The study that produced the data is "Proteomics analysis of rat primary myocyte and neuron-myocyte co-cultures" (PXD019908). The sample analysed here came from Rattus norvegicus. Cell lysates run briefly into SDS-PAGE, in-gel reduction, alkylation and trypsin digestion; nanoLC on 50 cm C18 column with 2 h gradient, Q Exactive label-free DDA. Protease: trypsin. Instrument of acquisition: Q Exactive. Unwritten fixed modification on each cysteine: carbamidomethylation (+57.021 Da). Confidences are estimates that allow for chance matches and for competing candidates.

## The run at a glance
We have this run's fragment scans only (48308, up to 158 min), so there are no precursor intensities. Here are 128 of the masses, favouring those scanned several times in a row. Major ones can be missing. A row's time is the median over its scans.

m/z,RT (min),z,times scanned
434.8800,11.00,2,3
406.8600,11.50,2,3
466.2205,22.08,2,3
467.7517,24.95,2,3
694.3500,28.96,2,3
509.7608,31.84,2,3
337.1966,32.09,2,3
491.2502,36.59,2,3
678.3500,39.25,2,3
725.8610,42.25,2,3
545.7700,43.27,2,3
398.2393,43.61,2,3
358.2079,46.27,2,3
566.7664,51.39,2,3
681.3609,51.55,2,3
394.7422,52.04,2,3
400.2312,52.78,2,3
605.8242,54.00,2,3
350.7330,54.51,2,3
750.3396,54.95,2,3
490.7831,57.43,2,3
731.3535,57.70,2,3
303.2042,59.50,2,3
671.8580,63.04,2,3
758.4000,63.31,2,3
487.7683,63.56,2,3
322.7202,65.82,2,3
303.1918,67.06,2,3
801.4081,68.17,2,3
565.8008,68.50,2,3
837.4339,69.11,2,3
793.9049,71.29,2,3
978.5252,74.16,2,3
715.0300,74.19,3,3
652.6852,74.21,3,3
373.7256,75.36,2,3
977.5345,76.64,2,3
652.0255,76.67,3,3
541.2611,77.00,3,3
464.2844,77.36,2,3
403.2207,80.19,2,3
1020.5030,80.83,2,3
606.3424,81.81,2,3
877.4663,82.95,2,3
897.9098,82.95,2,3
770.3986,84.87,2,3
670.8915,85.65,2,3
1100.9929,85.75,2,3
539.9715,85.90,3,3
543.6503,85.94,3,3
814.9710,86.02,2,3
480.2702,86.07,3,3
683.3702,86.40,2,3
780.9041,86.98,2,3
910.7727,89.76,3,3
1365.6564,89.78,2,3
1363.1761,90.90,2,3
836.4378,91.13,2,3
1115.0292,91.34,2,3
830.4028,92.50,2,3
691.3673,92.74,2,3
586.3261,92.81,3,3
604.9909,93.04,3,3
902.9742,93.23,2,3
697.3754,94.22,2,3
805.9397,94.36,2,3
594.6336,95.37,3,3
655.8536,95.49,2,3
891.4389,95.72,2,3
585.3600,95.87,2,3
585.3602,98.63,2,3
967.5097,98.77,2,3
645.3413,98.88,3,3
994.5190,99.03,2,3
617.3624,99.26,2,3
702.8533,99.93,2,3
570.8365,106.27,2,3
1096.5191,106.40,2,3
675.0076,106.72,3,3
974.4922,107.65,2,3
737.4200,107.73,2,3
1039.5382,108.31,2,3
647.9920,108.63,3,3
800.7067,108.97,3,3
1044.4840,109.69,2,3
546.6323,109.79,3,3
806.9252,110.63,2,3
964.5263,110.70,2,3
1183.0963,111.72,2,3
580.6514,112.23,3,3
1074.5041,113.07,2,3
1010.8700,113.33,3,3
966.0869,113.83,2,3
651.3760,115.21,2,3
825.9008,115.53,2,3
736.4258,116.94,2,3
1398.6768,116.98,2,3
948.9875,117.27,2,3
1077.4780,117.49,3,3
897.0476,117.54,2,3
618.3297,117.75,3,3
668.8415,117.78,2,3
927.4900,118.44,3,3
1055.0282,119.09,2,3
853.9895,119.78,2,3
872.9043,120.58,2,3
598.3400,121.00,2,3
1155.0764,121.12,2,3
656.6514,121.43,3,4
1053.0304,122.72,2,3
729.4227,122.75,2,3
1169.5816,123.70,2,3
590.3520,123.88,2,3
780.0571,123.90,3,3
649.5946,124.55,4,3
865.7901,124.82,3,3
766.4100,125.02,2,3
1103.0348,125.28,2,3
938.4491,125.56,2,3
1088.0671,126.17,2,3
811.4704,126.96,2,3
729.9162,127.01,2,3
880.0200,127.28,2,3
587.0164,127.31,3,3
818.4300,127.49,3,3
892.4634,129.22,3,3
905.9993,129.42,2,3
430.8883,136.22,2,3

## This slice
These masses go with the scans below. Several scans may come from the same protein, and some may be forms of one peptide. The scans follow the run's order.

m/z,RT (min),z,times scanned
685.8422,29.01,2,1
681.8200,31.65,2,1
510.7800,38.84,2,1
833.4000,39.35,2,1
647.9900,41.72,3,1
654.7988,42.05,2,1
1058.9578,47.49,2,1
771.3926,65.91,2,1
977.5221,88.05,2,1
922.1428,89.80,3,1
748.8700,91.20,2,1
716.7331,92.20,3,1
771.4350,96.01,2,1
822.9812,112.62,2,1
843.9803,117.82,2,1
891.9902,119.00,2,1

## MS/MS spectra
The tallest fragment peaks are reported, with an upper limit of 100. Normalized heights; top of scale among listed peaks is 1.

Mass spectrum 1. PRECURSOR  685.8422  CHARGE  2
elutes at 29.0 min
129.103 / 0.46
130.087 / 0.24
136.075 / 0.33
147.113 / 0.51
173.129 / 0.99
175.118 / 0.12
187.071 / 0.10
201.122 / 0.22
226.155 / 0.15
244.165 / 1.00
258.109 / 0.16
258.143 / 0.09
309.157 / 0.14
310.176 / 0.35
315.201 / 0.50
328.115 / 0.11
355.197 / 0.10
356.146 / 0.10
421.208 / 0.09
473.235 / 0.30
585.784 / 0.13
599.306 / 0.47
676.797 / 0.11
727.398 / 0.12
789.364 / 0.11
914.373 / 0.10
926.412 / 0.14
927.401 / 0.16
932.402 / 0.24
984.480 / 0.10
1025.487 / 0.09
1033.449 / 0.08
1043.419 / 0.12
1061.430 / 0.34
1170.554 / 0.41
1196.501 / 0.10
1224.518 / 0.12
Possible identities:
1) TVGEEQKPEEPK [firm]
Protein: A-kinase anchor protein 12 (Akap12, Q5QD51)
Peaks accounted for: 244.165 = y2, 173.129 = a2, 147.113 = y1, 599.306 = y5, 129.103 = y1-H2O, 1170.554 = y10, 130.087 = y1-NH3, 201.122 = b2, 258.109 = int(EQ), 226.155 = y2-H2O, 585.784 = y10++, 727.398 = y6, 187.071 = int(GE), 355.197 = y3-H2O, 356.146 = int(PEE), 984.480 = y8, 258.143 = b3

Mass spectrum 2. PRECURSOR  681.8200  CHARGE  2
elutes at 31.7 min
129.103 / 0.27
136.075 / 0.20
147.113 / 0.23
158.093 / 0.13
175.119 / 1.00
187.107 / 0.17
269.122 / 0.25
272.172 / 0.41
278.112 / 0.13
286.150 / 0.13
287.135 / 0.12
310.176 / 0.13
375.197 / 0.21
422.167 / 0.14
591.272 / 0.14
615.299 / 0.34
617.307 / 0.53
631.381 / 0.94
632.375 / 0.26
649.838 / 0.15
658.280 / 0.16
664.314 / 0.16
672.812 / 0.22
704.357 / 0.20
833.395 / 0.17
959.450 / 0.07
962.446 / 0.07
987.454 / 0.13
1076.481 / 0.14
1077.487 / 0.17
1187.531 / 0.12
Possible identities:
1) ERNEELSEAER with an M+1 precursor [firm]
Protein: Cytoglobin (Cygb, Q921A4)
Peaks accounted for: 175.119 = y1, 269.122 = b2-NH3, 672.812 = precursor-NH3++, 375.197 = y3, 704.357 = y6, 833.395 = y7, 1077.487 = y9 M+1, 658.280 = b5, 591.272 = y5, 1076.481 = y9, 987.454 = b8, 286.150 = b2, 158.093 = y1-NH3, 1187.531 = b10, 287.135 = y2-NH3, 962.446 = y8

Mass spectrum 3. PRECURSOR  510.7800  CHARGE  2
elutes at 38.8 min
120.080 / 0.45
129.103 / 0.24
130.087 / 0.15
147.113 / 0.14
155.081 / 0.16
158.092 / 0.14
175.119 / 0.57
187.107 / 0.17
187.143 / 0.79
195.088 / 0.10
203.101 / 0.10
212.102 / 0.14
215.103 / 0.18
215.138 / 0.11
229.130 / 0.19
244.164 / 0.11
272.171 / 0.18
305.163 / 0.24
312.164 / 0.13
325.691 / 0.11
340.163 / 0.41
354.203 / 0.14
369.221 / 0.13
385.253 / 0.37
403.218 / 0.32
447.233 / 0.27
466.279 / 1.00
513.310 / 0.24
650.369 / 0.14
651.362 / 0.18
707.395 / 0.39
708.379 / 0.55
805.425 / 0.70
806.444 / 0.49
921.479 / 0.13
Possible identities:
1) VDVGHQPLR [firm]
Protein: Extended synaptotagmin 2 (Esyt2, A0ABK0L8J3)
Peaks accounted for: 175.119 = y1, 707.395 = y6, 385.253 = y3, 513.310 = y4, 215.103 = b2, 187.107 = a2, 650.369 = y5, 158.092 = y1-NH3, 354.203 = y6++, 921.479 = y8, 325.691 = y5++

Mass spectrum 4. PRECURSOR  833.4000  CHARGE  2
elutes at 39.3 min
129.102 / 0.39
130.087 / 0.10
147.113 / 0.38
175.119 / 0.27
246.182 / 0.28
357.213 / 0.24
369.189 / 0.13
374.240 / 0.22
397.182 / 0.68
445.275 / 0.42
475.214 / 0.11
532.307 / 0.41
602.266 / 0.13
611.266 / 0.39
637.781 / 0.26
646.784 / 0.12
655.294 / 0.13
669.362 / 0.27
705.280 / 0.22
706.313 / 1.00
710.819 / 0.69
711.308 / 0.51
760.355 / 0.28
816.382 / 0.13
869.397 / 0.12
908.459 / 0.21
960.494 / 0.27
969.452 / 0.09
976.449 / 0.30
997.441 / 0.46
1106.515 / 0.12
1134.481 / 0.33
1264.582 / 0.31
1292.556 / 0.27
Possible identities:
1) (pyro)-QERPPDYQHSAQVK [firm]
Protein: Extended synaptotagmin 2 (Esyt2, A0ABK0L8J3)
Peaks accounted for: 706.313 = b6, 710.819 = b12++, 397.182 = b3, 997.441 = b8, 445.275 = y4, 532.307 = y5, 611.266 = b10++, 129.102 = y1-H2O, 147.113 = y1, 1134.481 = b9, 246.182 = y2, 760.355 = b13++, 669.362 = y6, 960.494 = y8, 1292.556 = b11, 637.781 = b11-H2O++, 357.213 = y3-NH3, 374.240 = y3, 369.189 = a3, 602.266 = b10-H2O++, 646.784 = b11++, 130.087 = y1-NH3

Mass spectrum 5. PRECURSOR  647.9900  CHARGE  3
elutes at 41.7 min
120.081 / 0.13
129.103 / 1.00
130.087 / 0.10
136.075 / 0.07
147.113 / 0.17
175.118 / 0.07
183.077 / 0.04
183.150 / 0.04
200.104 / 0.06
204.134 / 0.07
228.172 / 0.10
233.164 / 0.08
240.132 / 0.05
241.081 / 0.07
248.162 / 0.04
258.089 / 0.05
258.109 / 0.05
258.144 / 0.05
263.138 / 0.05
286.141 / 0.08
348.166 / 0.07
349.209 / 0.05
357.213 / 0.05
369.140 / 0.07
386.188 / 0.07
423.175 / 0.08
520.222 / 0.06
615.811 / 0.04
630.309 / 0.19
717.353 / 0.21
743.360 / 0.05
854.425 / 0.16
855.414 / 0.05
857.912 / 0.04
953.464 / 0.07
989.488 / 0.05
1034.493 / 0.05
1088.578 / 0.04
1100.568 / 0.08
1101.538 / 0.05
Possible identities:
1) VKEEQEVFVHSGPNSQK [firm]
Protein: A-kinase anchor protein 12 (Akap12, Q5QD51)
Peaks accounted for: 129.103 = y1-H2O, 717.353 = y7, 630.309 = y6, 147.113 = y1, 854.425 = y8, 120.081 = Imm-F, 228.172 = b2, 130.087 = y1-NH3, 1100.568 = y10, 953.464 = y9, 357.213 = b3, 258.144 = y2-NH3, 989.488 = b8, 743.360 = b6, 1088.578 = b9, 857.912 = y15++

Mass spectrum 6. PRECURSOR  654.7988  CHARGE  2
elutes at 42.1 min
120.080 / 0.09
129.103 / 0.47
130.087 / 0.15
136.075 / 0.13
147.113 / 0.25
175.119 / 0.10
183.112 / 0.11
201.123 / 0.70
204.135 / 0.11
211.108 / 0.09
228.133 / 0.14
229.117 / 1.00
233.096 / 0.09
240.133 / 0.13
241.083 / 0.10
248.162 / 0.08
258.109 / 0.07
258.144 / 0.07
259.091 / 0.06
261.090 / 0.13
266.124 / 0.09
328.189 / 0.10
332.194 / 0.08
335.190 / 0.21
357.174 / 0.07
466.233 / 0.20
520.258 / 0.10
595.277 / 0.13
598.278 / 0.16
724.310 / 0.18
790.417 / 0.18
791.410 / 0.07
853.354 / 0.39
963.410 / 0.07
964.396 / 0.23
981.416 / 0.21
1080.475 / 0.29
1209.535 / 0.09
Possible identities:
1) VEVQEEEMSTK [good]
Protein: A-kinase anchor protein 12 (Akap12, Q5QD51)
Peaks accounted for: 229.117 = b2, 201.123 = a2, 129.103 = y1-H2O, 853.354 = y7, 1080.475 = y9, 147.113 = y1, 964.396 = y8-NH3, 981.416 = y8, 335.190 = y3, 466.233 = y4, 724.310 = y6, 130.087 = y1-NH3, 228.133 = int(VQ), 595.277 = y5, 261.090 = int(EM), 241.083 = int(EE-H2O), 328.189 = b3, 211.108 = b2-H2O, 233.096 = int(EM-CO), 1209.535 = y10, 248.162 = y2, 258.109 = int(QE), 963.410 = y8-H2O, 357.174 = int(EVQ), 259.091 = int(EE)

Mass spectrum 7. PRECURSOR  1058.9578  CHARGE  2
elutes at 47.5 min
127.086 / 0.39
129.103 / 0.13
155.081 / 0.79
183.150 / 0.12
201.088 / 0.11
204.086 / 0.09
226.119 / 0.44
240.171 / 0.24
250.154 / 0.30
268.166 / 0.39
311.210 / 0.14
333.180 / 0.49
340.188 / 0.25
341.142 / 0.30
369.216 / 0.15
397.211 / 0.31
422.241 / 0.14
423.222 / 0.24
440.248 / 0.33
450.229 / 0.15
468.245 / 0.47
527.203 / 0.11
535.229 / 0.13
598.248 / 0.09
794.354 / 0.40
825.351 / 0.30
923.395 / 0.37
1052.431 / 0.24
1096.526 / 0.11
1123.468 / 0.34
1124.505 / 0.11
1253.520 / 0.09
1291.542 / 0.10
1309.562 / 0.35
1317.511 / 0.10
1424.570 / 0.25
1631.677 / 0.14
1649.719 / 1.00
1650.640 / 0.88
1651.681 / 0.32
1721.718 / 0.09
Possible identities:
1) GPLEAPQDGEAEEGTTSDGEK [firm]
Protein: A-kinase anchor protein 12 (Akap12, Q5QD51)
Peaks accounted for: 155.081 = b2, 333.180 = y3, 468.245 = b5, 226.119 = int(PQ), 794.354 = y8, 268.166 = b3, 127.086 = a2, 923.395 = y9, 1309.562 = y13, 1123.468 = y11, 440.248 = a5, 1651.681 = b17-H2O, 397.211 = b4, 825.351 = y16++, 250.154 = b3-H2O, 1424.570 = y14, 340.188 = int(PLE), 1052.431 = y10, 240.171 = a3, 450.229 = b5-H2O, 369.216 = a4, 1631.677 = y16-H2O, 535.229 = y5, 129.103 = y1-H2O, 201.088 = int(EA), 1291.542 = y13-H2O, 598.248 = int(PQDGEA)

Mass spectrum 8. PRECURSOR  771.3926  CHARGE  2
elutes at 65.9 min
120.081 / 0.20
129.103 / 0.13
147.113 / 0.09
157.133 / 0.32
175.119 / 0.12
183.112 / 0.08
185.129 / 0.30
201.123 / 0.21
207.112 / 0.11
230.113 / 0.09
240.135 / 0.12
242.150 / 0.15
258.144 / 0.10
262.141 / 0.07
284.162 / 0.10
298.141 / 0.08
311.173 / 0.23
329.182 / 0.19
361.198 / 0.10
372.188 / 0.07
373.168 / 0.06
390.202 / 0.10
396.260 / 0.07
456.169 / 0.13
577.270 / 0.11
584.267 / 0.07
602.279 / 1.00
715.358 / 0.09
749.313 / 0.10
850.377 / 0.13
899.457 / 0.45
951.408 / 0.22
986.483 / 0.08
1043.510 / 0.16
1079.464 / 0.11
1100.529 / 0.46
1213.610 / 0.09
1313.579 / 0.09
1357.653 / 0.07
Possible identities:
1) ALGSLGGSPSLPDQDK [firm]
Protein: A-kinase anchor protein 12 (Akap12, Q5QD51)
Peaks accounted for: 602.279 = y5, 1100.529 = y11, 899.457 = y8, 157.133 = a2, 185.129 = b2, 311.173 = b4-H2O, 201.123 = int(SL), 329.182 = b4, 1043.510 = y10, 242.150 = b3, 129.103 = y1-H2O, 240.135 = int(LGS-H2O), 258.144 = int(LGS), 390.202 = y3, 715.358 = y6, 147.113 = y1, 1213.610 = y12, 986.483 = y9, 183.112 = int(SL-H2O), 1357.653 = y14, 372.188 = y3-H2O, 584.267 = y5-H2O, 262.141 = y2, 373.168 = y3-NH3

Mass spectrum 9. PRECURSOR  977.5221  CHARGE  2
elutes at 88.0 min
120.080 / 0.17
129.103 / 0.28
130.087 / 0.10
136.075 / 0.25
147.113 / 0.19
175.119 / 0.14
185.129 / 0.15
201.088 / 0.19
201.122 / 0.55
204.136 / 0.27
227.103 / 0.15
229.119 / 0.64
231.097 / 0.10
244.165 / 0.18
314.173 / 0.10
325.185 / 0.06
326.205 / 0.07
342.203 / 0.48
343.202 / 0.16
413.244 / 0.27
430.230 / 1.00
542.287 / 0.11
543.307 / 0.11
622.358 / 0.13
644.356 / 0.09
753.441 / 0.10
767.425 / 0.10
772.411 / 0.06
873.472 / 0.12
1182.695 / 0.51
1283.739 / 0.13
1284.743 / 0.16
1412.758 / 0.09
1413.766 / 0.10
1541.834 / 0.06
Possible identities:
1) DIIAEETPVLTQTLPEGK [firm]
Protein: A-kinase anchor protein 12 (Akap12, Q5QD51)
Peaks accounted for: 430.230 = y4, 229.119 = b2, 201.122 = a2, 1182.695 = y11, 342.203 = b3, 129.103 = y1-H2O, 413.244 = b4, 204.136 = y2, 201.088 = int(AE), 147.113 = y1, 343.202 = int(LTQ), 1284.743 = y12 M+1, 227.103 = int(PE), 185.129 = int(IA), 1283.739 = y12, 873.472 = y8, 543.307 = y5, 542.287 = b5, 1413.766 = y13 M+1, 231.097 = int(ET), 314.173 = int(IAE), 130.087 = y1-NH3, 644.356 = y6, 1412.758 = y13, 772.411 = y7, 1541.834 = y14

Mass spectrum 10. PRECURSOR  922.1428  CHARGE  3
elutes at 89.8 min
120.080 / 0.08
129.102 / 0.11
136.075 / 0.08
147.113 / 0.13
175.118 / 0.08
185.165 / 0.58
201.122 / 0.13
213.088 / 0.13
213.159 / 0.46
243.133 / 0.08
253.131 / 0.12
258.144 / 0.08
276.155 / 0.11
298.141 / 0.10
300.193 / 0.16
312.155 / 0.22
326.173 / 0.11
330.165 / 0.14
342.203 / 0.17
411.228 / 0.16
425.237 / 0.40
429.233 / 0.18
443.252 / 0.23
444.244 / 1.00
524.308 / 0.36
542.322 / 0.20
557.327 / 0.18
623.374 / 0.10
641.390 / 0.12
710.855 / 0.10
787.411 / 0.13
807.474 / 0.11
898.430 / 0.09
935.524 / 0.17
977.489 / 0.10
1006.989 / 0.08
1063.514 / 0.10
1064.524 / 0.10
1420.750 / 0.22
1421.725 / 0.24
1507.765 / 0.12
Possible identities:
1) VIETVVISETGESPECVGAHLLPAEK [firm]
Protein: A-kinase anchor protein 12 (Akap12, Q5QD51)
Peaks accounted for: 444.244 = y4, 185.165 = a2, 213.159 = b2, 425.237 = b4-H2O, 524.308 = b5-H2O, 443.252 = b4, 1420.750 = y13, 542.322 = b5, 429.233 = int(ETVV), 557.327 = y5, 935.524 = y9, 342.203 = b3, 300.193 = int(TVV), 330.165 = y3-NH3, 201.122 = int(TV), 147.113 = y1, 641.390 = b6, 1507.765 = y14, 129.102 = y1-H2O, 807.474 = y7, 276.155 = y2, 298.141 = int(PAE), 710.855 = y13++, 623.374 = b6-H2O, 243.133 = int(IE), 258.144 = y2-H2O

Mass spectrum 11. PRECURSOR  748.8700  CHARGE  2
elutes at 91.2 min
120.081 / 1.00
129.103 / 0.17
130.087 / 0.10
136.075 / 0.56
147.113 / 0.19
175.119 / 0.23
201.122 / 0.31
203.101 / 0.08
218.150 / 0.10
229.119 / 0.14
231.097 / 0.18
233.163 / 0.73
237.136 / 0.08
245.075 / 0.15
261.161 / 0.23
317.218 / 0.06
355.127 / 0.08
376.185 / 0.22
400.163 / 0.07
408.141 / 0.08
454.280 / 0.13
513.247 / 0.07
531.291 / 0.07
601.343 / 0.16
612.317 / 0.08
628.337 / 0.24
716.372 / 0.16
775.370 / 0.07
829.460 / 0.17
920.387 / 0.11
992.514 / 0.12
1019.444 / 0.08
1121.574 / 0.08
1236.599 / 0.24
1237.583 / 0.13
Possible identities:
1) FLDEYLDFHVAK [firm]
Protein: Microsomal glutathione S-transferase 2 (Mgst2, A6JV75)
Peaks accounted for: 120.081 = Imm-F, 233.163 = a2, 136.075 = Imm-Y, 201.122 = y2-NH3, 1236.599 = y10, 261.161 = b2, 376.185 = b3, 147.113 = y1, 129.103 = y1-H2O, 829.460 = y7, 601.343 = y5, 716.372 = y6, 245.075 = int(DE), 229.119 = int(LD), 454.280 = y4, 992.514 = y8, 130.087 = y1-NH3, 218.150 = y2, 408.141 = int(DEY), 237.136 = int(HV), 1121.574 = y9, 400.163 = int(DFH), 513.247 = int(LDFH), 317.218 = y3

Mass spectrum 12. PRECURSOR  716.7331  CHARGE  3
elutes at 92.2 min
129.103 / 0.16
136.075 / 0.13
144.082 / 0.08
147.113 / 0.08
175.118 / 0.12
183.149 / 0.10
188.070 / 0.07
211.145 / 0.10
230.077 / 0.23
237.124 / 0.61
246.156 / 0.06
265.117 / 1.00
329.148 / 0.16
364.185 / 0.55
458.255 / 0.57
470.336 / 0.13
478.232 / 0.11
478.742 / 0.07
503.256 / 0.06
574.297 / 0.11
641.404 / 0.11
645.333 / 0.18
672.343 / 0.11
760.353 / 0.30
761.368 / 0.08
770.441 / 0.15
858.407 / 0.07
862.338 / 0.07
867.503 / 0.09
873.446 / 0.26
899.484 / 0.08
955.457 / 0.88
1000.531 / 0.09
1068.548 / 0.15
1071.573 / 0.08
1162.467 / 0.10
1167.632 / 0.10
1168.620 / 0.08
Possible identities:
1) NDVSLKPLPLATEEGNPLLK [firm]
Protein: Neutral amino acid transporter B(0) (Slc1a5, D3ZJ25)
Peaks accounted for: 230.077 = b2, 129.103 = y1-H2O, 329.148 = b3, 770.441 = y7, 470.336 = y4, 641.404 = y6, 1167.632 = y11-NH3, 1000.531 = y9, 867.503 = b8, 1071.573 = y10, 899.484 = y8, 147.113 = y1
Probable co-eluting peptide: MPPYDEETQAIIDAAQEAR [z=3] - 175.118 = y1, 246.156 = y2, 503.256 = y4, 574.297 = y5, 645.333 = y6, 873.446 = y8, 1162.467 = b10

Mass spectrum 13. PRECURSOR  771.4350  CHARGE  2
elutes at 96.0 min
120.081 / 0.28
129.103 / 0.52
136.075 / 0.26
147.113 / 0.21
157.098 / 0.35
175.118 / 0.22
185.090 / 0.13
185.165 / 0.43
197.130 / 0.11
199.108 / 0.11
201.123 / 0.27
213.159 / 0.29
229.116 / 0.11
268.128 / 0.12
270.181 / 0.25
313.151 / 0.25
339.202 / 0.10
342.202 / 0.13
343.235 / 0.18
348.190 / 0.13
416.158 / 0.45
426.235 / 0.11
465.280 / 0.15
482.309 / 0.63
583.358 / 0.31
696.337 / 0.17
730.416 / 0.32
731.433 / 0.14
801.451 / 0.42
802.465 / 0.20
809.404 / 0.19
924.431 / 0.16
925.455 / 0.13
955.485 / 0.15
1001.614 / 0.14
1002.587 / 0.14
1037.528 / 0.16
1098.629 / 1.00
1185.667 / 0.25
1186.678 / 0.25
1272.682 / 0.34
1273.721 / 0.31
Possible identities:
1) GVLSSPSLAFTPPIR [firm]
Protein: Nucleoporin NUP35 (Nup35, Q68FY1)
Peaks accounted for: 1098.629 = y10, 482.309 = y4, 129.103 = a2, 185.165 = int(VL-CO), 801.451 = y7, 157.098 = b2, 1272.682 = y12, 730.416 = y6, 583.358 = y5, 213.159 = int(VL), 120.081 = Imm-F, 201.123 = int(LS), 1186.678 = y11 M+1, 1185.667 = y11, 270.181 = b3, 175.118 = y1, 465.280 = y4-NH3, 185.090 = int(SP), 199.108 = int(TP), 426.235 = b5-H2O, 339.202 = b4-H2O

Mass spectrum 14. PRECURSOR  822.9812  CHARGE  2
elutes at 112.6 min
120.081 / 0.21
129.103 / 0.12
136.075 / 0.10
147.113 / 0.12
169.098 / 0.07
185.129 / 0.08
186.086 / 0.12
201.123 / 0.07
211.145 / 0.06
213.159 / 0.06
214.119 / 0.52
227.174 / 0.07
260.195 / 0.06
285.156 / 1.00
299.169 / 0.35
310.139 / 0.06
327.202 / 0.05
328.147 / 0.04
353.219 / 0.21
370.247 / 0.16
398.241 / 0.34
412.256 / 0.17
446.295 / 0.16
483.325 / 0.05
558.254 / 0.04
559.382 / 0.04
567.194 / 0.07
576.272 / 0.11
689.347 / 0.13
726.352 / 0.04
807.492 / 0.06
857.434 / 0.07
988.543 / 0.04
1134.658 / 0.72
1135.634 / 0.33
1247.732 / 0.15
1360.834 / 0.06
Possible identities:
1) VNALLPTETFISVIK [firm]
Protein: HEAT repeat-containing protein 1 (Heatr1, M0R3U0)
Peaks accounted for: 285.156 = b3, 1134.658 = y10, 214.119 = b2, 299.169 = int(NAL), 398.241 = b4, 120.081 = Imm-F, 412.256 = int(NALL), 370.247 = a4, 446.295 = y4, 1247.732 = y11, 689.347 = int(PTETFI), 129.103 = y1-H2O, 147.113 = y1, 186.086 = int(NA), 185.129 = int(AL), 201.123 = int(IS), 227.174 = int(LL), 260.195 = y2, 211.145 = int(LP), 213.159 = int(VI), 1360.834 = y12, 807.492 = y7, 559.382 = y5

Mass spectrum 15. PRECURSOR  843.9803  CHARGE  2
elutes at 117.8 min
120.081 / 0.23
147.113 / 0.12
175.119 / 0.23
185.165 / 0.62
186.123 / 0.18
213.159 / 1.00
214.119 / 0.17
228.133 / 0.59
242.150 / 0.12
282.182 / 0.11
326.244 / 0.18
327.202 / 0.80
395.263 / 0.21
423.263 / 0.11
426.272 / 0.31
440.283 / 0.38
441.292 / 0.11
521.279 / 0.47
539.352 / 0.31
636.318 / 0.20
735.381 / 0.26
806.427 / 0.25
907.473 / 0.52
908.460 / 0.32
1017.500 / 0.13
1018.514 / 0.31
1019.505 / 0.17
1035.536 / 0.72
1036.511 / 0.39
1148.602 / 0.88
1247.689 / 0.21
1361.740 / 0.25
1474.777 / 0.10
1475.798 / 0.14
Possible identities:
1) IVLNVIQTAVDQFAR [firm]
Protein: A-kinase anchor protein 12 (Akap12, Q5QD51)
Peaks accounted for: 213.159 = b2, 1148.602 = y10, 327.202 = int(VLN), 1035.536 = y9, 185.165 = a2, 228.133 = int(LN), 907.473 = y8, 521.279 = y4, 440.283 = b4, 426.272 = int(VLNV), 539.352 = b5, 1018.514 = y9-NH3, 735.381 = y6, 806.427 = y7, 1361.740 = y12, 120.081 = Imm-F, 175.119 = y1, 1247.689 = y11, 636.318 = y5, 186.123 = int(NV-CO), 326.244 = b3, 214.119 = int(NV), 1017.500 = y9-H2O, 242.150 = int(IQ), 423.263 = b4-NH3, 1474.777 = y13

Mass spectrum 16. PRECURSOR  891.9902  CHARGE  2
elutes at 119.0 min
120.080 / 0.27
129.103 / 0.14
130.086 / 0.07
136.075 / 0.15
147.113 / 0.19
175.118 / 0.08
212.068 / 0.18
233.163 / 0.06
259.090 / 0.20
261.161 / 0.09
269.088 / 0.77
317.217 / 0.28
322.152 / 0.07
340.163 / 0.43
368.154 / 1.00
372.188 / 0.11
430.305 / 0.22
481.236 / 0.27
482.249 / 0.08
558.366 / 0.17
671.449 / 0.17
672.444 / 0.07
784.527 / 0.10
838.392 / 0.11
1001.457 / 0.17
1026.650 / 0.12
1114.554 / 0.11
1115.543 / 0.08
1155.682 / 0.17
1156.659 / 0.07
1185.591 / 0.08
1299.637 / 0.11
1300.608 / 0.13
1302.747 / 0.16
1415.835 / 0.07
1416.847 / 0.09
Possible identities:
1) N(-nh3)NGVLFENQLLQIGLK [speculative]
2) NN(-nh3)GVLFENQLLQIGLK [speculative]
Too few site-determining ions to place the modification firmly.
Protein: AP-2 complex subunit alpha-2 (Ap2a2, P18484), if the peptide is right
Peaks accounted for, taking the likeliest candidate: 368.154 = b4, 269.088 = b3, 340.163 = a4, 317.217 = y3, 481.236 = b5, 120.080 = Imm-F, 430.305 = y4, 147.113 = y1, 212.068 = b2, 1155.682 = y10, 558.366 = y5, 671.449 = y6, 1302.747 = y11, 129.103 = y1-H2O, 1026.650 = y9, 784.527 = y7, 261.161 = int(LF), 1416.847 = y12 M+1, 1415.835 = y12, 130.086 = y1-NH3

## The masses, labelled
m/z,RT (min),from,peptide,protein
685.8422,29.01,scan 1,TVGEEQKPEEPK,Akap12
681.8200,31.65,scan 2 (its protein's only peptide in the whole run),ERNEELSEAER with an M+1 precursor,Cygb (rests on one peptide)
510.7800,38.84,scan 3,VDVGHQPLR,Esyt2
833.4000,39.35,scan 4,(pyro)-QERPPDYQHSAQVK,Esyt2
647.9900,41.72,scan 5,VKEEQEVFVHSGPNSQK,Akap12
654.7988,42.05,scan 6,VEVQEEEMSTK,Akap12
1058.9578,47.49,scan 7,GPLEAPQDGEAEEGTTSDGEK,Akap12
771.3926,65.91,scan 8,ALGSLGGSPSLPDQDK,Akap12
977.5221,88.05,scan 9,DIIAEETPVLTQTLPEGK,Akap12
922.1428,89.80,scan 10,VIETVVISETGESPECVGAHLLPAEK,Akap12
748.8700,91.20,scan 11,FLDEYLDFHVAK,Mgst2
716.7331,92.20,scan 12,NDVSLKPLPLATEEGNPLLK,Slc1a5
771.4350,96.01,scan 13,GVLSSPSLAFTPPIR,Nup35
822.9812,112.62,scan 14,VNALLPTETFISVIK,Heatr1
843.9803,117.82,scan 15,IVLNVIQTAVDQFAR,Akap12
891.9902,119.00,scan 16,N(-nh3)NGVLFENQLLQIGLK (only a guess),"Ap2a2, if the peptide is right"

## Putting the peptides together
- Scans 1, 5, 6, 7, 8, 9, 10 and 15: 8 peptides of A-kinase anchor protein 12 (Akap12, Q5QD51). These scans cover residues 569-589, 646-657, 920-937, 1245-1261, 1345-1360, 1385-1410, 1506-1520 and 1654-1664 of its 1687 residues.
- Scans 3 and 4: 2 peptides of Extended synaptotagmin 2 (Esyt2, A0ABK0L8J3). These scans cover residues 164-172 and 639-652 of its 900 residues.